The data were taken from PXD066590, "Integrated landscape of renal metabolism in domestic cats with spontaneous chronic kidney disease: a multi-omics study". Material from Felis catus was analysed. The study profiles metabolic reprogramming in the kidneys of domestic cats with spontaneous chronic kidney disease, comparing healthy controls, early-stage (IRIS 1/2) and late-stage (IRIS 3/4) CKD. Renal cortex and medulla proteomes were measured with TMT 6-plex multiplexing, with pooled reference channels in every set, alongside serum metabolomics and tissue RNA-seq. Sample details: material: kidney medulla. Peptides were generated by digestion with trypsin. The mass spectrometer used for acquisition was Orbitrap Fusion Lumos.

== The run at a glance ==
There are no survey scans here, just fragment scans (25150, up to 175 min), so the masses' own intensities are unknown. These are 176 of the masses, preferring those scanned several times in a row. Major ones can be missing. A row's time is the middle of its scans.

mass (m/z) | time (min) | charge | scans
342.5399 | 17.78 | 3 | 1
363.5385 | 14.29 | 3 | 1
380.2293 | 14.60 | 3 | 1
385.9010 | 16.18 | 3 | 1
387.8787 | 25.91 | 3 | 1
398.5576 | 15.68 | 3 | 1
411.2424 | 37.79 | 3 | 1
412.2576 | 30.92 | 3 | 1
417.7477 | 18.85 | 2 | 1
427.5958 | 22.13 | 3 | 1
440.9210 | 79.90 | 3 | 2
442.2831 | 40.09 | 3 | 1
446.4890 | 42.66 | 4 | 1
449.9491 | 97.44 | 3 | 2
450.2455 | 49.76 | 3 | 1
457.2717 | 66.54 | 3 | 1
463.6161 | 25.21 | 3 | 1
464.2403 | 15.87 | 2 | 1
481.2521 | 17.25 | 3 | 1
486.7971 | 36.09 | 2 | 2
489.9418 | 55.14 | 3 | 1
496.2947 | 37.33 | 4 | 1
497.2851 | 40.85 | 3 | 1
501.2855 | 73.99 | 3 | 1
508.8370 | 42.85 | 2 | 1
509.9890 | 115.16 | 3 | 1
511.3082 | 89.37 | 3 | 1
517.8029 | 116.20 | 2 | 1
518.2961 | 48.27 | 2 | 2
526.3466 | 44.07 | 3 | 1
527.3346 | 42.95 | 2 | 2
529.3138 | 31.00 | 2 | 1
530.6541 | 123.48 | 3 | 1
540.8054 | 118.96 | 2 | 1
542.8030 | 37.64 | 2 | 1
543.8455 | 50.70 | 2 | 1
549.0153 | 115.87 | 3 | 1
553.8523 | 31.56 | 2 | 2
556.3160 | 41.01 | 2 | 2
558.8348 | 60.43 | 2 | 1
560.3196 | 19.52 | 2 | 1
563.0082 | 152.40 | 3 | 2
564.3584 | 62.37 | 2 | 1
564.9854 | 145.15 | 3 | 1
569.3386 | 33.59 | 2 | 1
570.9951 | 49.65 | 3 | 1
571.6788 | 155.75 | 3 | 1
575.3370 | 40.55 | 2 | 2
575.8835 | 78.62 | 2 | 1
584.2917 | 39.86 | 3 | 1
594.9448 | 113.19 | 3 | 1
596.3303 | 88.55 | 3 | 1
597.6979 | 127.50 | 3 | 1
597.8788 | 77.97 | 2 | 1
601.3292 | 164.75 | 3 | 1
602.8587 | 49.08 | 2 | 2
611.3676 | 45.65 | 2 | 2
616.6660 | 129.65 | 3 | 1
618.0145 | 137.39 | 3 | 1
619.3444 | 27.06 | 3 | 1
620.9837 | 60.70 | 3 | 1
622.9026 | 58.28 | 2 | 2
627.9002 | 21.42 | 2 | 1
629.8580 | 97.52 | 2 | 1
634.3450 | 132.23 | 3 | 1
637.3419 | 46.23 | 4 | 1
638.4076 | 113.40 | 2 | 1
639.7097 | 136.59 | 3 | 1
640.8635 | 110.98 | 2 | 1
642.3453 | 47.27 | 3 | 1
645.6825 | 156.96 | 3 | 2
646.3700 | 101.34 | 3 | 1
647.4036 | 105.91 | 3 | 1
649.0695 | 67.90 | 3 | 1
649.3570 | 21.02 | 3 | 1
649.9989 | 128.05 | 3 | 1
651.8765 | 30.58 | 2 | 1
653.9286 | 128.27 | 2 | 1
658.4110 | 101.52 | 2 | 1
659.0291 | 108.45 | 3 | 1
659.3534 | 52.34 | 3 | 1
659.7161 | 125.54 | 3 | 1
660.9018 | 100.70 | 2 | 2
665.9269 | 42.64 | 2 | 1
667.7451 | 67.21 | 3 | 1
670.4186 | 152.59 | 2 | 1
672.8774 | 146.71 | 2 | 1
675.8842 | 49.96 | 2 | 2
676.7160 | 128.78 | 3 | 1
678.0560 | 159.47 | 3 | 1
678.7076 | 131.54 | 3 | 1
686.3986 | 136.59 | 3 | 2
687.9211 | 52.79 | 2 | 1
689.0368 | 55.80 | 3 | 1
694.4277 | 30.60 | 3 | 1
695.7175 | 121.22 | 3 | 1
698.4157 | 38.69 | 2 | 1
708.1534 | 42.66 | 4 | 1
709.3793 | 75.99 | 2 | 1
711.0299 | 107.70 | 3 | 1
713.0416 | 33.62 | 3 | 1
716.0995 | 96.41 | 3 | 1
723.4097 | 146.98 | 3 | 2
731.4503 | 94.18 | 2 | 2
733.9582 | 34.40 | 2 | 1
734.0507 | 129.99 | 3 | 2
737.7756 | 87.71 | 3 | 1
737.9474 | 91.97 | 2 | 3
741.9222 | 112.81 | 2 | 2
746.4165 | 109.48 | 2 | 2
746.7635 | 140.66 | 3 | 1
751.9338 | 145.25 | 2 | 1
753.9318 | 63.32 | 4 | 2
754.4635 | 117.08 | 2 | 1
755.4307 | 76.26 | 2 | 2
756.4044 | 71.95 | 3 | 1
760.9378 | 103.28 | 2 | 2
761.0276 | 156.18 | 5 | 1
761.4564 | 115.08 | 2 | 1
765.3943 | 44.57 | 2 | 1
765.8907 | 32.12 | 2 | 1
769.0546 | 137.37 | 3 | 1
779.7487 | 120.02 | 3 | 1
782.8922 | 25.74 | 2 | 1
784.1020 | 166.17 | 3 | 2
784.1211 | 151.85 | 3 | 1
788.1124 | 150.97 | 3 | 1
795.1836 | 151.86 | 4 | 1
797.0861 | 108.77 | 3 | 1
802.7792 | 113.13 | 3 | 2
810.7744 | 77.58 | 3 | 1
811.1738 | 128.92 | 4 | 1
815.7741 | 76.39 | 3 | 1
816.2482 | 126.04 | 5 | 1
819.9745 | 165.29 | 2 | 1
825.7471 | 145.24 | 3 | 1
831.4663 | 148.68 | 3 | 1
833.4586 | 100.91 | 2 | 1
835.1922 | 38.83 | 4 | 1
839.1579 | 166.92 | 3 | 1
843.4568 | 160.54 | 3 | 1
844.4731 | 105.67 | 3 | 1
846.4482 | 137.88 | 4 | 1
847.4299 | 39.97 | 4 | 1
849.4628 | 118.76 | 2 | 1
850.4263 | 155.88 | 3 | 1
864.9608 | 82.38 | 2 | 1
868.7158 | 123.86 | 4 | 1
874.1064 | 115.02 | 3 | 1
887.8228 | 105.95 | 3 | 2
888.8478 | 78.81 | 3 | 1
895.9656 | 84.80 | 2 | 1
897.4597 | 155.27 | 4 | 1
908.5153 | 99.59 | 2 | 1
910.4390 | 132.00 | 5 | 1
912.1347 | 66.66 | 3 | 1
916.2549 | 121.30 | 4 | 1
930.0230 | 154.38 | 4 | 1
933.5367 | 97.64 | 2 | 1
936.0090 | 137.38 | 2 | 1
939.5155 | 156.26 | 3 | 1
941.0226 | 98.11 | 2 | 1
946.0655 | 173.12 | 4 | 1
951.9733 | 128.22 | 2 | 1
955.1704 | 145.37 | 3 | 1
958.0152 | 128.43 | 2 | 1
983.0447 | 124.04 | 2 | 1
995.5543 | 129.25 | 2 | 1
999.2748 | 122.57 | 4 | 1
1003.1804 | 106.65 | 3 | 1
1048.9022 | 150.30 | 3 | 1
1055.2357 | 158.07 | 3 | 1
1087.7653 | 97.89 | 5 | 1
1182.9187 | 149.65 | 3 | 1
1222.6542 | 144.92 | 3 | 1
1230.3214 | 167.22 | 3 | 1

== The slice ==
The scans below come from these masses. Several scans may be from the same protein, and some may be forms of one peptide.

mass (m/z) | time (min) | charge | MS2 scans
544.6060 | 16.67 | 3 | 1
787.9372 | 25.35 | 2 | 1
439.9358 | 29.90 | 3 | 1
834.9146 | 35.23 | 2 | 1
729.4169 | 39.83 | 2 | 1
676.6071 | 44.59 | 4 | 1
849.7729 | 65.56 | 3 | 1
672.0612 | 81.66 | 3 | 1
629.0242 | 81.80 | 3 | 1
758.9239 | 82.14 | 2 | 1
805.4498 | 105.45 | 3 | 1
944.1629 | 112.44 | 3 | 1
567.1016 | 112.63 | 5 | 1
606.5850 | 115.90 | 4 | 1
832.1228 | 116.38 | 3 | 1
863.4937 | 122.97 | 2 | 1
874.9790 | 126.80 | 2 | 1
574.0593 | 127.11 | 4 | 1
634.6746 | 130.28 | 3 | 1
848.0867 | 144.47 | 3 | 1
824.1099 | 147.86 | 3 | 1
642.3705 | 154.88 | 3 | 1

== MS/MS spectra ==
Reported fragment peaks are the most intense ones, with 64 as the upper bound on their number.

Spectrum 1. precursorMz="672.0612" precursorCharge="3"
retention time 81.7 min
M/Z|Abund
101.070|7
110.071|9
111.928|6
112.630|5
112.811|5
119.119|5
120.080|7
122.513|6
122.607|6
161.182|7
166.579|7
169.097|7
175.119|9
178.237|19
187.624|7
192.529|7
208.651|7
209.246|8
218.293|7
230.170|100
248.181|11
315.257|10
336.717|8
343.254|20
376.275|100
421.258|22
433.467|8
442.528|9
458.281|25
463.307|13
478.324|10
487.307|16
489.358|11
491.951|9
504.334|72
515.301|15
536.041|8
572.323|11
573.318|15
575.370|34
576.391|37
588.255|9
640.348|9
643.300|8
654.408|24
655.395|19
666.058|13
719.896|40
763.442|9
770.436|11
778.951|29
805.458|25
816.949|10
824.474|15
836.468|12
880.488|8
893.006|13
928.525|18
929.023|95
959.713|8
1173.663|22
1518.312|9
Best hit: (tmt)-LDNIRPATVGGDLSK(tmt)
Probability correct: 99%
Source protein: Nidogen 2 (NID2, A0ABI7WFQ2)
Identified fragments: 230.17 is cleaved tag, 315.26 is a1+, 343.25 is b1+, 376.28 is y1+, 421.26 is b5++, 458.28 is b2+, 463.31 is y2+, 572.32 is b3+, 576.39 is y3+, 666.06 is precursor-H2O+++, 719.90 is b12++, 770.44 is y13-NH3++, 778.95 is y13++, 805.46 is y6+, 824.47 is b5-NH3+, 836.47 is y14++, 1173.66 is y10+

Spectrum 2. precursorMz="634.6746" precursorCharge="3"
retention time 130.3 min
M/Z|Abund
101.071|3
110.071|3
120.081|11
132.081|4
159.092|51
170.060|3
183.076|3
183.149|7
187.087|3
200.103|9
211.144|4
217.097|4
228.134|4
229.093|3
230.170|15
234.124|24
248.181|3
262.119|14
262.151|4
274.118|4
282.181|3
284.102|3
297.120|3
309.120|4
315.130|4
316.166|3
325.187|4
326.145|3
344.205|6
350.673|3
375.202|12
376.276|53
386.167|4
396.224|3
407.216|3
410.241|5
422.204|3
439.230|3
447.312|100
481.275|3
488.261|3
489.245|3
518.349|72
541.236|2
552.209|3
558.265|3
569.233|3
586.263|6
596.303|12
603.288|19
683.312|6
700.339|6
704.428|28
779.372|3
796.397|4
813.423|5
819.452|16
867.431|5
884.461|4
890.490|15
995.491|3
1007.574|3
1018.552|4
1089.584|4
Best hit: NFINNPLAQADWAAK(tmt)
Probability correct: 99%
Source protein: Myosin-9 (MYH9, A0ABI7YXZ1)
Identified fragments: 101.07 is immonium Q, 120.08 is immonium F, 159.09 is immonium W, 183.15 is internal PL-CO, 200.10 is internal AQ, 211.14 is internal PL, 228.13 is internal IN, 229.09 is internal NN, 230.17 is cleaved tag, 234.12 is a2+, 262.12 is b2+, 282.18 is internal PLA, 315.13 is internal QAD, 325.19 is internal NPL, 326.15 is internal NNP, 344.21 is y4-NH3++, 375.20 is b3+, 376.28 is y1+, 386.17 is internal AQAD, 396.22 is internal NPLA, 410.24 is internal PLAQ, 439.23 is internal INNP, 447.31 is y2+, 481.28 is internal PLAQA, 489.25 is b4+, 518.35 is y3+, 586.26 is b5-NH3+, 596.30 is internal PLAQAD, 603.29 is b5+, 683.31 is b6-NH3+, 700.34 is b6+, 704.43 is y4+, 796.40 is b7-NH3+, 813.42 is b7+, 819.45 is y5+, 867.43 is b8-NH3+, 884.46 is b8+, 890.49 is y6+, 995.49 is b9-NH3+, 1018.55 is y7+, 1089.58 is y8+

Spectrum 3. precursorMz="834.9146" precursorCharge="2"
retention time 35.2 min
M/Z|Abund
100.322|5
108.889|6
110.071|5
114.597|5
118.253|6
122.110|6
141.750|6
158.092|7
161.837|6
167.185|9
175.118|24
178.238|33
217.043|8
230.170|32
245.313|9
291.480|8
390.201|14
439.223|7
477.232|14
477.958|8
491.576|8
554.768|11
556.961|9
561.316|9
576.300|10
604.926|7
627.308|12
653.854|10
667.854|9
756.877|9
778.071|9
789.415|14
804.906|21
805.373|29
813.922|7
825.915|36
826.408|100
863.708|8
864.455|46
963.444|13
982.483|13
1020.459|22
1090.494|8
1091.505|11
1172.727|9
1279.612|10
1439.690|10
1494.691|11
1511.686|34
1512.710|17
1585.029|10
Best hit: (tmt)-C(cam)SVNDASGPITYR
Probability correct: 99%
Source protein: Platelet endothelial cell adhesion molecule (PECAM1, A0ABI7ZV61)
Identified fragments: 158.09 is y1-NH3+, 175.12 is y1+, 230.17 is cleaved tag, 390.20 is b1+, 439.22 is y3+, 477.23 is b2+, 576.30 is b3+, 805.37 is b5+, 825.92 is precursor-H2O++, 826.41 is precursor-NH3++, 864.46 is y8+, 963.44 is b7+, 1020.46 is b8+, 1279.61 is y12+, 1494.69 is b12+

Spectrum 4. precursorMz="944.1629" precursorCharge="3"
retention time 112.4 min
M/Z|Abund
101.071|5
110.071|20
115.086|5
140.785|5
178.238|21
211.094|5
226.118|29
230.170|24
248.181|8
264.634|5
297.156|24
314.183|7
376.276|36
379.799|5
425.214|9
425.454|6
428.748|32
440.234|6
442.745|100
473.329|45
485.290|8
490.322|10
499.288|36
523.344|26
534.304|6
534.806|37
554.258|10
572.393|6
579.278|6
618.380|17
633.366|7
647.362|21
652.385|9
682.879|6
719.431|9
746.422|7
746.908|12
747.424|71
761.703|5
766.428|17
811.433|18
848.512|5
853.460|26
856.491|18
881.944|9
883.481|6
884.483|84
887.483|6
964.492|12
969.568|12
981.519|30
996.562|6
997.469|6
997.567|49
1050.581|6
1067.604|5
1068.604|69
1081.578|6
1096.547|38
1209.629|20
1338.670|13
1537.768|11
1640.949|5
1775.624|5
Best hit: (tmt)-FLQEHLAPQAQEIDQSNEFK(tmt)
Probability correct: 99%
Source protein: Isovaleryl-CoA dehydrogenase, mitochondrial (IVD, A0ABI7Y7Z3)
Identified fragments: 101.07 is immonium Q, 110.07 is immonium H, 226.12 is internal PQ, 230.17 is cleaved tag, 297.16 is internal APQ, 376.28 is y1+, 425.21 is internal PQAQ, 442.75 is b5++, 490.32 is b2+, 499.29 is b6++, 523.34 is y2+, 534.81 is b7++, 554.26 is internal PQAQE, 618.38 is b3+, 647.36 is b9++, 652.39 is y3+, 682.88 is b10++, 719.43 is a4+, 746.91 is b11++, 747.42 is b4+, 766.43 is y4+, 811.43 is b12++, 853.46 is y5+, 856.49 is a5+, 881.94 is y13++, 884.48 is b5+, 964.49 is y6-NH3+, 969.57 is a6+, 981.52 is y6+, 997.57 is b6+, 1068.60 is b7+, 1096.55 is y7+, 1209.63 is y8+, 1338.67 is y9+, 1537.77 is y11+

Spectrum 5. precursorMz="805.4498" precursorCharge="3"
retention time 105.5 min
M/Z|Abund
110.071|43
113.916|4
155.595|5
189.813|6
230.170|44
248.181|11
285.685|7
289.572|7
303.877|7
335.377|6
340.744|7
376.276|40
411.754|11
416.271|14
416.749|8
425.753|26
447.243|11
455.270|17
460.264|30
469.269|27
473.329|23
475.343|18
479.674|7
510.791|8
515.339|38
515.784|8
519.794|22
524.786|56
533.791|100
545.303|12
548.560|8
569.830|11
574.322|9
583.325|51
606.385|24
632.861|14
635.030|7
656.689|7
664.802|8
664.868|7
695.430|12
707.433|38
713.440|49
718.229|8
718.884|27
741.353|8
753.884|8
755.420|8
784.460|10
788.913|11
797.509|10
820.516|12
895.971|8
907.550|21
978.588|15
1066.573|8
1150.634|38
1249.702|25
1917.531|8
Best hit: (tmt)-VSVPTHSEVVGDASLTMVK(tmt)
Probability correct: 99%
Source protein: Versican core protein (VCAN, A0ABI7Z9G7)
Identified fragments: 110.07 is immonium H, 230.17 is cleaved tag, 376.28 is y1+, 416.27 is b2+, 416.75 is b6-H2O++, 425.75 is b6++, 460.26 is b7-H2O++, 469.27 is b7++, 475.34 is y2+, 515.34 is b3+, 524.79 is b8-H2O++, 533.79 is b8++, 574.32 is b9-H2O++, 583.33 is b9++, 606.39 is y3+, 632.86 is b10++, 695.43 is b5-H2O+, 707.43 is y4+, 713.44 is b5+, 718.88 is b12++, 788.91 is b14-H2O++, 820.52 is y5+, 895.97 is b16-H2O++, 907.55 is y6+, 978.59 is y7+, 1066.57 is b8+, 1150.63 is y9+, 1249.70 is y10+

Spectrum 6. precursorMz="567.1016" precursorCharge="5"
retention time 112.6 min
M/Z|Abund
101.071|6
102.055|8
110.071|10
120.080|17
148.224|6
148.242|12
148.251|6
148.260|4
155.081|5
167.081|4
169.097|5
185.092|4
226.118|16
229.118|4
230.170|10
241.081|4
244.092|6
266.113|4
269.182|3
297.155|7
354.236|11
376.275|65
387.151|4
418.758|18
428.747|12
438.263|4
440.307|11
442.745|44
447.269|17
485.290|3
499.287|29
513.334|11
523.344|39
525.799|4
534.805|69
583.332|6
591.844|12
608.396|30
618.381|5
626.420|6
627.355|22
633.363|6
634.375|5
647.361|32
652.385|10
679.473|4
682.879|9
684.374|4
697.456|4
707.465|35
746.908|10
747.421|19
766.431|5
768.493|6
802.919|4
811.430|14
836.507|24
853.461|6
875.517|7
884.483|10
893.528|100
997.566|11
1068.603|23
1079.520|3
Best hit: (tmt)-FLQEHLAPQAQEIDQSNEFK(tmt) at M+1
Probability correct: 99%
Source protein: Isovaleryl-CoA dehydrogenase, mitochondrial (IVD, A0ABI7Y7Z3)
Identified fragments: 101.07 is immonium Q, 102.06 is immonium E, 110.07 is immonium H, 120.08 is immonium F, 169.10 is internal AP, 226.12 is internal PQ, 229.12 is internal ID, 230.17 is cleaved tag, 244.09 is internal DQ, 297.16 is internal APQ, 376.28 is y1+, 442.75 is b5++, 499.29 is b6++, 523.34 is y2+, 525.80 is b7-H2O++, 534.81 is b7++, 583.33 is b8++, 618.38 is b3+, 634.38 is y3-H2O+, 647.36 is b9++, 652.39 is y3+, 682.88 is b10++, 746.91 is b11++, 747.42 is b4+, 766.43 is y4+, 802.92 is b12-NH3++, 811.43 is b12++, 853.46 is y5+, 884.48 is b5+, 997.57 is b6+, 1068.60 is b7+, 1079.52 is y7-NH3+

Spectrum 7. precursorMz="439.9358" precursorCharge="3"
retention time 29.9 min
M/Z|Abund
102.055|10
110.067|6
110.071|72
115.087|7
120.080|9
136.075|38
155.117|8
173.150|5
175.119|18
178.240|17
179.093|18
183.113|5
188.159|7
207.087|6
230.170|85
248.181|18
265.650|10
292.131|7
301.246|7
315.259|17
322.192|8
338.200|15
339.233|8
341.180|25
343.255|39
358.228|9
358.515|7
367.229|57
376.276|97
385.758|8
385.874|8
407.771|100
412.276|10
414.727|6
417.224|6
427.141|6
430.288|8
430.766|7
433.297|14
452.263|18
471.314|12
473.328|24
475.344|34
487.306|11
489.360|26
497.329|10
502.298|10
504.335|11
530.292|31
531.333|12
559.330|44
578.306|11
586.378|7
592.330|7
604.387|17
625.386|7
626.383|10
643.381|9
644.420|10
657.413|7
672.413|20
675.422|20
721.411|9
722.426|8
Best hit: (tmt)-HYLAEVK(tmt)
Probability correct: 98%
Source protein: ethanolamine kinase (CHKB, A0ABI7Z9S7)
Identified fragments: 102.06 is immonium E, 110.07 is immonium H, 136.08 is immonium Y, 230.17 is cleaved tag, 265.65 is b2++, 322.19 is b3++, 339.23 is a1+, 367.23 is b1+, 376.28 is y1+, 475.34 is y2+, 502.30 is a2+, 530.29 is b2+, 586.38 is y3-H2O+, 604.39 is y3+, 643.38 is b3+, 657.41 is y4-H2O+, 675.42 is y4+

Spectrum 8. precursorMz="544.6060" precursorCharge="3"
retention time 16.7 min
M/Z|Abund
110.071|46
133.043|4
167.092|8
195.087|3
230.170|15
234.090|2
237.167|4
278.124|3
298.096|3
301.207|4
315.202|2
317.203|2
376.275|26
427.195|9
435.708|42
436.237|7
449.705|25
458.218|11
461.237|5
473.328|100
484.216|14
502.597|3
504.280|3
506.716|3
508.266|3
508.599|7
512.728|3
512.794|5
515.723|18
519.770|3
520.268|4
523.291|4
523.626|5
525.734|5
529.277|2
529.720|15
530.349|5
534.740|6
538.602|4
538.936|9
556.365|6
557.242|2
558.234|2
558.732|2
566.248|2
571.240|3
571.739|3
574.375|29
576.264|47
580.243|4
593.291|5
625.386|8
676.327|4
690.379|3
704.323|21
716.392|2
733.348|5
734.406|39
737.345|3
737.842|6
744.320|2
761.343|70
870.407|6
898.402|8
Best hit: (tmt)-AC(cam)DQGHC(cam)TPK(tmt)
Probability correct: 99%
Source protein: Isovaleryl-CoA dehydrogenase, mitochondrial (IVD, A0ABI7Y7Z3)
Identified fragments: 110.07 is immonium H, 133.04 is immonium C(cam), 167.09 is internal GH-CO, 195.09 is internal GH, 230.17 is cleaved tag, 237.17 is y2++, 298.10 is internal HC(cam), 301.21 is b1+, 376.28 is y1+, 436.24 is y5++, 449.71 is b6++, 461.24 is b2+, 473.33 is y2+, 519.77 is y7-H2O++, 520.27 is y7-NH3++, 529.72 is b7++, 538.60 is precursor-H2O+++, 556.37 is y3-H2O+, 571.24 is b8-H2O++, 571.74 is b8-H2O++ iso1, 574.38 is y3+, 576.26 is b3+, 580.24 is b8++, 676.33 is a4+, 704.32 is b4+, 716.39 is y4-H2O+, 733.35 is a5+, 734.41 is y4+, 744.32 is b5-NH3+, 761.34 is b5+, 870.41 is a6+, 898.40 is b6+

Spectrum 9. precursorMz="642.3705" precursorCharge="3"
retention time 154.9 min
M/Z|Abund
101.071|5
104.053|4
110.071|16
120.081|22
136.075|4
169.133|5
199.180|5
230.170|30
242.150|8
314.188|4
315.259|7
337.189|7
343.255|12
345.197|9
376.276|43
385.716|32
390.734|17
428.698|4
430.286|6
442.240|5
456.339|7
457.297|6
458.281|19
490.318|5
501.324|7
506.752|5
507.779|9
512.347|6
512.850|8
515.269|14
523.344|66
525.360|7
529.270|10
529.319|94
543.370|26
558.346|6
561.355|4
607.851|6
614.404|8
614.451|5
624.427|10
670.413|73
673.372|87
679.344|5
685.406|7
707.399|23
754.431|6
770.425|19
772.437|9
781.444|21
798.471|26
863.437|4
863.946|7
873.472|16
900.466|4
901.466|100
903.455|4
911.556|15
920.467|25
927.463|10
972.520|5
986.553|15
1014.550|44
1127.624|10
Best hit: (tmt)-LNTDPMLLQFFK(tmt)
Probability correct: 99%
Source protein: Ubiquitin carboxyl-terminal hydrolase 7 (USP7, A0ABI7WNU8)
Identified fragments: 101.07 is immonium Q, 104.05 is immonium M, 120.08 is immonium F, 230.17 is cleaved tag, 242.15 is internal LQ, 315.26 is a1+, 343.26 is b1+, 376.28 is y1+, 457.30 is b2+, 523.34 is y2+, 558.35 is b3+, 670.41 is y3+, 673.37 is b4+, 770.43 is b5+, 781.44 is y4-NH3+, 798.47 is y4+, 873.47 is a6+, 901.47 is b6+, 911.56 is y5+, 986.55 is a7+, 1014.55 is b7+, 1127.62 is b8+

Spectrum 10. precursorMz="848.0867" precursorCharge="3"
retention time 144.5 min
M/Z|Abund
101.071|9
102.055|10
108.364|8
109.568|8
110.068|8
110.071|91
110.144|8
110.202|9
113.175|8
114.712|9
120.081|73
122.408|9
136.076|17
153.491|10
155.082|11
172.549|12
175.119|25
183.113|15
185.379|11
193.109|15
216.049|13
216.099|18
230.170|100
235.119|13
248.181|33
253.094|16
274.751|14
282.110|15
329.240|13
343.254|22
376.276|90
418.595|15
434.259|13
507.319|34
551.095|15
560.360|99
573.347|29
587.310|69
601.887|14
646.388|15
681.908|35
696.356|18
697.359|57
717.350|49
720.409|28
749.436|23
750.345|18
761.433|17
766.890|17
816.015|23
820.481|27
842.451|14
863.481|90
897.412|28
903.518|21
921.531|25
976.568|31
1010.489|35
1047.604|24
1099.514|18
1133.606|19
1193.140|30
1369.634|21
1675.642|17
Best hit: (tmt)-LTGATFTHDMEVIFYPGEER
Probability correct: 90%
Source protein: Nidogen 2 (NID2, A0ABI7WFQ2)
Identified fragments: 102.06 is immonium E, 110.07 is immonium H, 120.08 is immonium F, 136.08 is immonium Y, 175.12 is y1+, 230.17 is cleaved tag, 343.25 is b1+, 587.31 is b9++, 717.35 is b11++, 750.35 is y6+, 766.89 is b12++, 820.48 is b6+, 897.41 is y7+, 903.52 is b7-H2O+, 921.53 is b7+, 1010.49 is y8+, 1369.63 is y11+

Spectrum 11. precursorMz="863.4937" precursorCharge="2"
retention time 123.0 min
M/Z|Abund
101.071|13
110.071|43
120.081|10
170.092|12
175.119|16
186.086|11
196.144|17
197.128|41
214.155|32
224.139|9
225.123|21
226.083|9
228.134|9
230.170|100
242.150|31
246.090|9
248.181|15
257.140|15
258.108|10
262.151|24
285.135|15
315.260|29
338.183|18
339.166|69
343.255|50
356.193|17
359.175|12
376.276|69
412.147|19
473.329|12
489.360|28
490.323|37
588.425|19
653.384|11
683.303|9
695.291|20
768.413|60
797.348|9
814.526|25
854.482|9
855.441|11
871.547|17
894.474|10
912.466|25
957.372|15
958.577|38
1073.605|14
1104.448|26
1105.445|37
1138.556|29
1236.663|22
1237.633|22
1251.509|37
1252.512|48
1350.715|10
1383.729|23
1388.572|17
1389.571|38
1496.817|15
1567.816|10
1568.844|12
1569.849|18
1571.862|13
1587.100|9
Best hit: (tmt)-IFYDSGPEVIK(tmt)
Probability correct: 99%
Source protein: Platelet endothelial cell adhesion molecule (PECAM1, A0ABI7ZV61)
Identified fragments: 120.08 is immonium F, 230.17 is cleaved tag, 315.26 is a1+, 343.26 is b1+, 376.28 is y1+, 489.36 is y2+, 490.32 is b2+, 588.43 is y3+, 653.38 is b3+, 768.41 is b4+, 814.53 is y5+, 854.48 is precursor-H2O++, 855.44 is b5+, 871.55 is y6+, 912.47 is b6+, 958.58 is y7+, 1073.61 is y8+, 1138.56 is b8+, 1236.66 is y9+, 1237.63 is b9+, 1350.72 is b10+, 1383.73 is y10+

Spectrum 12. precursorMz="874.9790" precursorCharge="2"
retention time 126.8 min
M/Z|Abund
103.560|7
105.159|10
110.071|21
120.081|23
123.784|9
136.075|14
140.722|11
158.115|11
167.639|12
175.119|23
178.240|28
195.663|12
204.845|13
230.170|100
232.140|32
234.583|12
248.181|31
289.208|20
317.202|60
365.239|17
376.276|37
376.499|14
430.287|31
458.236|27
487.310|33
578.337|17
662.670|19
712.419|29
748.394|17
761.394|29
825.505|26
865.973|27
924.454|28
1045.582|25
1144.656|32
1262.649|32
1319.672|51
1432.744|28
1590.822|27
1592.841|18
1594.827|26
Best hit: (tmt)-SLGPQLYGVFPEGR
Probability correct: 99%
Source protein: ethanolamine kinase (CHKB, A0ABI7Z9S7)
Identified fragments: 120.08 is immonium F, 136.08 is immonium Y, 175.12 is y1+, 230.17 is cleaved tag, 232.14 is y2+, 289.21 is a1+, 317.20 is b1+, 430.29 is b2+, 458.24 is y4+, 487.31 is b3+, 712.42 is b5+, 761.39 is y7+, 825.51 is b6+, 865.97 is precursor-H2O++, 924.45 is y8+, 1045.58 is b8+, 1144.66 is b9+, 1262.65 is y11+, 1319.67 is y12+

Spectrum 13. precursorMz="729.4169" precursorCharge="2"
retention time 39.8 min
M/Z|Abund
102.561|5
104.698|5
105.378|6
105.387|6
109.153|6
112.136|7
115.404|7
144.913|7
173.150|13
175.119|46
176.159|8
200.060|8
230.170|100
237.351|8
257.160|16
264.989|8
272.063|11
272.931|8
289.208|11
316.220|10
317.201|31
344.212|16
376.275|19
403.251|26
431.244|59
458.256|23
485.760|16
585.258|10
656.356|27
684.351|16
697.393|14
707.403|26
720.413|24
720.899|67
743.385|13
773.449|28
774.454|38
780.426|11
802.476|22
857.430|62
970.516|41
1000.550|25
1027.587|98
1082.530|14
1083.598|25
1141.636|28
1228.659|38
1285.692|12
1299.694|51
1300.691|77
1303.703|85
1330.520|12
Best hit: (tmt)-SNPQSNILTVR
Probability correct: 99%
Source protein: Platelet endothelial cell adhesion molecule (PECAM1, A0ABI7ZV61)
Identified fragments: 175.12 is y1+, 230.17 is cleaved tag, 257.16 is y2-NH3+, 289.21 is a1+, 317.20 is b1+, 403.25 is a2+, 431.24 is b2+, 656.36 is b4+, 720.41 is precursor-H2O++, 720.90 is precursor-NH3++, 743.39 is b5+, 802.48 is y7+, 857.43 is b6+, 970.52 is b7+, 1027.59 is y9+, 1083.60 is b8+, 1141.64 is y10+

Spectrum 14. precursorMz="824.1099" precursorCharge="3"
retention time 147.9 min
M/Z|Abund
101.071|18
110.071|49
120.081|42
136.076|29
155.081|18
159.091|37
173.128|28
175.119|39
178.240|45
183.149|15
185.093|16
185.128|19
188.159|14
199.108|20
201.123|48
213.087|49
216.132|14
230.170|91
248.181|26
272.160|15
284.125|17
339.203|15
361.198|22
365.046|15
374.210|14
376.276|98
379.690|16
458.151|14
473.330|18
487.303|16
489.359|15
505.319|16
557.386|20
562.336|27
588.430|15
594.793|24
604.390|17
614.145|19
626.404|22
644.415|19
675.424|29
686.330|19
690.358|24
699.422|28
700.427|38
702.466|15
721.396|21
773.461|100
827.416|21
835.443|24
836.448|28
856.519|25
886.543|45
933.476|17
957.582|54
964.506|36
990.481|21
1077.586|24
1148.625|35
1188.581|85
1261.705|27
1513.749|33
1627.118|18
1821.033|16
Best hit: (tmt)-TILSELAPDLPTYHSLEWR
Probability correct: 99%
Source protein: COMM domain containing 2 (COMMD2, A0ABI7Y8C0)
Identified fragments: 110.07 is immonium H, 136.08 is immonium Y, 159.09 is immonium W, 175.12 is y1+, 230.17 is cleaved tag, 284.13 is internal APD, 361.20 is y2+, 557.39 is b3+, 594.79 is y9++, 626.40 is b4-H2O+, 644.42 is b4+, 690.36 is y5+, 773.46 is b5+, 827.42 is y6+, 886.54 is b6+, 957.58 is b7+, 990.48 is y7+, 1188.58 is y9+, 1513.75 is y12+

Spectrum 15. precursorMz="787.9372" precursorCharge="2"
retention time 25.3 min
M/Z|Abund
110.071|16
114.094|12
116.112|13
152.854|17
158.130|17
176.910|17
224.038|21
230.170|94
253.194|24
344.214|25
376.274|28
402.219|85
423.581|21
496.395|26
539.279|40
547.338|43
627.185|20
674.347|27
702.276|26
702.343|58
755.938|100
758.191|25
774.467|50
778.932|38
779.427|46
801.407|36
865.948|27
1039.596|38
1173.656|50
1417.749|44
Best hit: (tmt)-GDHYVLNGNK(tmt)
Probability correct: 99%
Source protein: Isovaleryl-CoA dehydrogenase, mitochondrial (IVD, A0ABI7Y7Z3)
Identified fragments: 110.07 is immonium H, 230.17 is cleaved tag, 376.27 is y1+, 402.22 is b2+, 539.28 is b3+, 547.34 is y3+, 674.35 is a4+, 702.34 is b4+, 774.47 is y5+, 778.93 is precursor-H2O++, 779.43 is precursor-NH3++, 801.41 is b5+, 1173.66 is y8+

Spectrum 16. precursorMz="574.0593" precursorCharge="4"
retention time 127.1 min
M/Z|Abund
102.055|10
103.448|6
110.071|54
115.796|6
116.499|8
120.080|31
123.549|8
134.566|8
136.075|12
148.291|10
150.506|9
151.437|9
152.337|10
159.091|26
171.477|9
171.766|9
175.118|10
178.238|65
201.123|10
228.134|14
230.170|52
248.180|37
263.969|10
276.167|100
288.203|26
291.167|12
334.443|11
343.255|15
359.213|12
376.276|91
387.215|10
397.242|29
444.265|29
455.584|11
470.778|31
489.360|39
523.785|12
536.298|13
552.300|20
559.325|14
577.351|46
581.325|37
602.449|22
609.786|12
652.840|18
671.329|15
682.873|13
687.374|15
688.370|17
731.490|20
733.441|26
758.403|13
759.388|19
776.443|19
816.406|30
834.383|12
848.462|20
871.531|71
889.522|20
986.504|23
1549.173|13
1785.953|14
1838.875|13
Best hit: (tmt)-VDHLVFMVHGIGPVC(cam)DLR
Probability correct: 99%
Source protein: DDHD domain-containing protein (SEC23IP, A0ABI7X0V6)
Identified fragments: 110.07 is immonium H, 120.08 is immonium F, 175.12 is y1+, 228.13 is internal GIG, 230.17 is cleaved tag, 288.20 is y2+, 291.17 is b3++, 397.24 is b5++, 444.27 is b2+, 455.58 is b10+++, 470.78 is b6++, 536.30 is b7++, 581.33 is b3+, 682.87 is b10++, 759.39 is y6+, 816.41 is y7+, 986.50 is y9+

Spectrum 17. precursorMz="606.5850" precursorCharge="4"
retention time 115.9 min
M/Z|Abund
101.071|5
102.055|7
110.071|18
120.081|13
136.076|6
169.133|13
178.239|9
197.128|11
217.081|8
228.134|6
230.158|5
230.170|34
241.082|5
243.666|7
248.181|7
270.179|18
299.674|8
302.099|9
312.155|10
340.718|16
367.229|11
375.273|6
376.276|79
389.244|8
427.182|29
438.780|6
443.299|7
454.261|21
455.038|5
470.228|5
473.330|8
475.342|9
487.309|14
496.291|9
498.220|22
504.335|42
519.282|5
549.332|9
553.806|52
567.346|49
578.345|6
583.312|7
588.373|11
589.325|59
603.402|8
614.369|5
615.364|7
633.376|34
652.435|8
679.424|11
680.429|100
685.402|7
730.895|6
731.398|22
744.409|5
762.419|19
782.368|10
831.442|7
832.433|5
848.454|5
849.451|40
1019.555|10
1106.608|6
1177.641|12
Best hit: (tmt)-HSLLPVDDAINGLSEEQK(tmt)
Probability correct: 99%
Source protein: Isovaleryl-CoA dehydrogenase, mitochondrial (IVD, A0ABI7Y7Z3)
Identified fragments: 101.07 is immonium Q, 102.06 is immonium E, 110.07 is immonium H, 169.13 is internal PV-CO, 197.13 is internal PV, 217.08 is internal SE, 228.13 is internal IN, 230.17 is cleaved tag, 302.10 is internal DDA, 312.16 is internal PVD, 340.72 is b4++, 367.23 is b1+, 376.28 is y1+, 389.24 is b5++, 427.18 is internal PVDD, 438.78 is b6++, 454.26 is b2+, 487.31 is y2-NH3+, 496.29 is b7++, 498.22 is internal PVDDA, 504.34 is y2+, 549.33 is b3-H2O+, 553.81 is b8++, 567.35 is b3+, 589.33 is b9++, 615.36 is y3-H2O+, 633.38 is y3+, 652.44 is a4+, 680.43 is b4+, 731.40 is b12++, 744.41 is y4-H2O+, 762.42 is y4+, 849.45 is y5+, 1019.56 is y7+, 1106.61 is b8+, 1177.64 is b9+

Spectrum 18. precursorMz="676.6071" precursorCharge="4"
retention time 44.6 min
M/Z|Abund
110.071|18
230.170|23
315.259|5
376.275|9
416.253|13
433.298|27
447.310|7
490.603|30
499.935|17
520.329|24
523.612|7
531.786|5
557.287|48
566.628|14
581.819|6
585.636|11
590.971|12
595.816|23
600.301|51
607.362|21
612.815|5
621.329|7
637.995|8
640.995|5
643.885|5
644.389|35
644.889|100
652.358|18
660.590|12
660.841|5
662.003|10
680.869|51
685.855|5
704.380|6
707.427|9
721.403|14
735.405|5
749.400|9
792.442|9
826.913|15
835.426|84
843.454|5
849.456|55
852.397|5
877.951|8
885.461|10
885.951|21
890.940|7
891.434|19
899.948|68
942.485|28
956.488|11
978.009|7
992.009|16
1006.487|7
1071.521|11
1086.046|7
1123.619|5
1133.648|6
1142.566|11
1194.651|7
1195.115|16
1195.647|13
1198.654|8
Best hit: (tmt)-RQAQQERDELADEIANSSGK(tmt)
Probability correct: 99%
Source protein: Myosin-9 (MYH9, A0ABI7YXZ1)
Identified fragments: 230.17 is cleaved tag, 376.28 is y1+, 433.30 is y2+, 520.33 is y3+, 557.29 is b12+++, 600.30 is b13+++, 607.36 is y4+, 612.82 is b8-NH3++, 621.33 is b8++, 638.00 is b14+++, 685.86 is b9++, 704.38 is y5-NH3+, 721.40 is y5+, 792.44 is y6+, 826.91 is b12-NH3++, 835.43 is b12++, 890.94 is b13-H2O++, 891.43 is b13-NH3++, 899.95 is b13++, 956.49 is b14++, 992.01 is b15++

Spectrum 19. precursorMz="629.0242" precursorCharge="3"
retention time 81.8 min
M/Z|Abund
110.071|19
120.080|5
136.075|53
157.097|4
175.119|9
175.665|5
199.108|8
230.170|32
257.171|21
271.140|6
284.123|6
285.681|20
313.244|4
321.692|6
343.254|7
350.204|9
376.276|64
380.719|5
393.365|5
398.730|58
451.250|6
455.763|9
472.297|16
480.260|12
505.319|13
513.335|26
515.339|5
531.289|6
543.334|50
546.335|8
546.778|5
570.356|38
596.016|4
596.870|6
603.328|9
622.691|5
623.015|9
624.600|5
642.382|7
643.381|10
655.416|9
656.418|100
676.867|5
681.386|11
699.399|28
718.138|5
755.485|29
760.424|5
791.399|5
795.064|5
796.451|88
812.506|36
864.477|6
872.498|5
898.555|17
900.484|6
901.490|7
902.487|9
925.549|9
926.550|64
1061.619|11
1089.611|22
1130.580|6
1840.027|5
Best hit: (tmt)-IEAIVGNYPEGHK(tmt)
Probability correct: 99%
Source protein: NADH dehydrogenase [ubiquinone] flavoprotein 2, mitochondrial (NDUFV2, A0ABI7WAG3)
Identified fragments: 110.07 is immonium H, 136.08 is immonium Y, 157.10 is internal VG, 230.17 is cleaved tag, 257.17 is y2++, 271.14 is internal VGN, 284.12 is internal PEG, 285.68 is y3++, 343.25 is b1+, 350.20 is y4++, 376.28 is y1+, 398.73 is y5++, 472.30 is b2+, 480.26 is y6++, 513.34 is y2+, 515.34 is a3+, 543.33 is b3+, 570.36 is y3+, 623.02 is precursor-H2O+++, 656.42 is b4+, 681.39 is y4-H2O+, 699.40 is y4+, 755.49 is b5+, 796.45 is y5+, 812.51 is b6+, 898.56 is a7+, 926.55 is b7+, 1061.62 is a8+, 1089.61 is b8+, 1130.58 is y8+

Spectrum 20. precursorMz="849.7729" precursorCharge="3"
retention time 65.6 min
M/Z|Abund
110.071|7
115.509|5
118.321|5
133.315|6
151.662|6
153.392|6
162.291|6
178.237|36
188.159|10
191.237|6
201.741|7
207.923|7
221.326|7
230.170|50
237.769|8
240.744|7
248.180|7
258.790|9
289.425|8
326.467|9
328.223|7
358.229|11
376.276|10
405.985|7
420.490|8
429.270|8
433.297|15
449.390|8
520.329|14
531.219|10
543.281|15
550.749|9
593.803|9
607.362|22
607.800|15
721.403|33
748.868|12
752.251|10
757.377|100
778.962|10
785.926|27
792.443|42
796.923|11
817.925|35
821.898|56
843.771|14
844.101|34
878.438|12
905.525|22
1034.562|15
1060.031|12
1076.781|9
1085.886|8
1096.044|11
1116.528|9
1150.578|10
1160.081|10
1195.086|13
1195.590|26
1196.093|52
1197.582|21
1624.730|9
Against scan 18, this peptide measures about 156.10 Da lighter. Shared peaks include that scan's y1+, y2+, y3+, y4+, y5+ and y6+. Shifted by that mass, divided by the ion's charge: scan 18's b8++ to 543.28 (b7++ here), b9++ to 607.80 (b8++ here), b12++ to 757.38 (b11++ here), b13++ to 821.90 (b12++ here), b14++ to 878.44 (b13++ here).
Best hit: (tmt)-QAQQERDELADEIANSSGK(tmt)
Probability correct: 99%
Source protein: Myosin-9 (MYH9, A0ABI7YXZ1)
Identified fragments: 230.17 is cleaved tag, 358.23 is b1+, 376.28 is y1+, 429.27 is b2+, 433.30 is y2+, 520.33 is y3+, 543.28 is b7++, 607.36 is y4+, 607.80 is b8++, 721.40 is y5+, 748.87 is b11-NH3++, 757.38 is b11++, 792.44 is y6+, 821.90 is b12++, 843.77 is precursor-H2O+++, 844.10 is precursor-NH3+++, 878.44 is b13++, 905.53 is y7+, 1034.56 is y8+, 1060.03 is y17++, 1197.58 is b8-NH3+

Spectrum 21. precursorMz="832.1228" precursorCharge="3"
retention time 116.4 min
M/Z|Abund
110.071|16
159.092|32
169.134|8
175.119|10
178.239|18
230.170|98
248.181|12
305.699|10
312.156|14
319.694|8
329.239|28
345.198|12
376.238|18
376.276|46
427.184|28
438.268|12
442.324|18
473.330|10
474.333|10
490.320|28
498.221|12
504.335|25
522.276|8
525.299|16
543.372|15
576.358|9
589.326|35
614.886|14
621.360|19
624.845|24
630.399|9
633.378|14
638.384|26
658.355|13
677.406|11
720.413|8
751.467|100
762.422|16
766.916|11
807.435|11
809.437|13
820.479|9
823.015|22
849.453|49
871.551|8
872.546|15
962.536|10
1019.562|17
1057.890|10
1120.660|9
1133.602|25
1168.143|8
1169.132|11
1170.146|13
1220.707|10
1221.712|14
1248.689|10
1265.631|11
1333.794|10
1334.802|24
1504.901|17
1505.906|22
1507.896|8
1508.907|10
Relative to scan 17, this peptide measures about 71.04 Da heavier. Recurring here: scan 17's y1+, y2+, y3+, y4+, y5+ and y7+. Moved by the same mass, divided by the ion's charge: scan 17's b1+ to 438.27 (b2+ here), b2+ to 525.30 (b3+ here), b3+ to 638.38 (b4+ here), b4+ to 751.47 (b5+ here), b4++ to 376.24 (b5++ here).
Best hit: (tmt)-AHSLLPVDDAINGLSEEQK(tmt)
Probability correct: 99%
Source protein: Isovaleryl-CoA dehydrogenase, mitochondrial (IVD, A0ABI7Y7Z3)
Identified fragments: 110.07 is immonium H, 230.17 is cleaved tag, 312.16 is internal PVD, 319.69 is b4++, 376.24 is b5++, 376.28 is y1+, 427.18 is internal PVDD, 438.27 is b2+, 498.22 is internal PVDDA, 504.34 is y2+, 525.30 is b3+, 589.33 is b9++, 624.85 is b10++, 633.38 is y3+, 638.38 is b4+, 751.47 is b5+, 762.42 is y4+, 766.92 is b13++, 849.45 is y5+, 962.54 is y6+, 1019.56 is y7+, 1133.60 is y8+, 1248.69 is b10+

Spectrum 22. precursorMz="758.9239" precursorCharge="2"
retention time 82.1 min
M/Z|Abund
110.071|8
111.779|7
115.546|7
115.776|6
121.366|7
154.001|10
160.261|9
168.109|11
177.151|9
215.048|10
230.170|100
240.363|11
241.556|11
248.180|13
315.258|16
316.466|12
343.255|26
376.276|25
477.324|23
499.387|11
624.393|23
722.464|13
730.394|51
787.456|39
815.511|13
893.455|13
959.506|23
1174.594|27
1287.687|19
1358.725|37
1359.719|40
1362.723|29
Best hit: (tmt)-LSQGDYFTK(tmt)
Probability correct: 99%
Source protein: NAD(P)(+)--arginine ADP-ribosyltransferase (ART4, A0ABI7ZUT4)
Identified fragments: 230.17 is cleaved tag, 315.26 is a1+, 343.26 is b1+, 376.28 is y1+, 477.32 is y2+, 624.39 is y3+, 730.39 is b5+, 787.46 is y4+, 893.46 is b6+, 959.51 is y6+, 1174.59 is y8+

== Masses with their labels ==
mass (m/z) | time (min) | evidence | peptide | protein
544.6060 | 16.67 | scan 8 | (tmt)-AC(cam)DQGHC(cam)TPK(tmt) | IVD
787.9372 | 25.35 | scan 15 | (tmt)-GDHYVLNGNK(tmt) | IVD
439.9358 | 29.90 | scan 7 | (tmt)-HYLAEVK(tmt) | CHKB
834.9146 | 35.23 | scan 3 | (tmt)-C(cam)SVNDASGPITYR | PECAM1
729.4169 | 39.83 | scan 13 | (tmt)-SNPQSNILTVR | PECAM1
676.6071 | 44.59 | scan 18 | (tmt)-RQAQQERDELADEIANSSGK(tmt) | MYH9
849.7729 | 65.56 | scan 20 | (tmt)-QAQQERDELADEIANSSGK(tmt) | MYH9
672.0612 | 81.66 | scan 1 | (tmt)-LDNIRPATVGGDLSK(tmt) | NID2
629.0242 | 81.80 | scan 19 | (tmt)-IEAIVGNYPEGHK(tmt) | NDUFV2
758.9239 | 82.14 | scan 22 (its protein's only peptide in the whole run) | (tmt)-LSQGDYFTK(tmt) | ART4 (rests on one peptide)
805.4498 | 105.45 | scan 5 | (tmt)-VSVPTHSEVVGDASLTMVK(tmt) | VCAN
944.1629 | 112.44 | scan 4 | (tmt)-FLQEHLAPQAQEIDQSNEFK(tmt) | IVD
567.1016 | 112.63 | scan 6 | (tmt)-FLQEHLAPQAQEIDQSNEFK(tmt) at M+1 | IVD
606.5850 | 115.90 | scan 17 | (tmt)-HSLLPVDDAINGLSEEQK(tmt) | IVD
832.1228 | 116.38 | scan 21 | (tmt)-AHSLLPVDDAINGLSEEQK(tmt) | IVD
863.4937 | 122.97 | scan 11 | (tmt)-IFYDSGPEVIK(tmt) | PECAM1
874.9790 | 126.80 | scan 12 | (tmt)-SLGPQLYGVFPEGR | CHKB
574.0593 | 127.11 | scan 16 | (tmt)-VDHLVFMVHGIGPVC(cam)DLR | SEC23IP
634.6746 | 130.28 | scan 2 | NFINNPLAQADWAAK(tmt) | MYH9
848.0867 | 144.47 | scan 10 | (tmt)-LTGATFTHDMEVIFYPGEER | NID2
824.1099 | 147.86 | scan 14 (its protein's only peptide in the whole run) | (tmt)-TILSELAPDLPTYHSLEWR | COMMD2 (rests on one peptide)
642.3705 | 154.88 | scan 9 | (tmt)-LNTDPMLLQFFK(tmt) | USP7

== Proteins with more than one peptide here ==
- Scans 1 and 10: 2 peptides of Nidogen 2 (NID2, A0ABI7WFQ2). These scans cover residues 343-357 and 705-724 of its 1472 residues.
- Scans 2, 18 and 20: 3 peptides of Myosin-9 (MYH9, A0ABI7YXZ1). These scans cover residues 15-29 and 1718-1737 of its 1981 residues.
- Scans 3, 11 and 13: 3 peptides of Platelet endothelial cell adhesion molecule (PECAM1, A0ABI7ZV61). These scans cover residues 413-423, 523-535 and 583-593 of its 764 residues.
- Scans 4, 6, 8, 15, 17 and 21: 5 peptides of Isovaleryl-CoA dehydrogenase, mitochondrial (IVD, A0ABI7Y7Z3). These scans cover residues 35-53, 62-81, 190-199 and 352-361 of its 429 residues.
- Scans 7 and 12: 2 peptides of ethanolamine kinase (CHKB, A0ABI7Z9S7). These scans cover residues 130-143 and 283-289 of its 363 residues.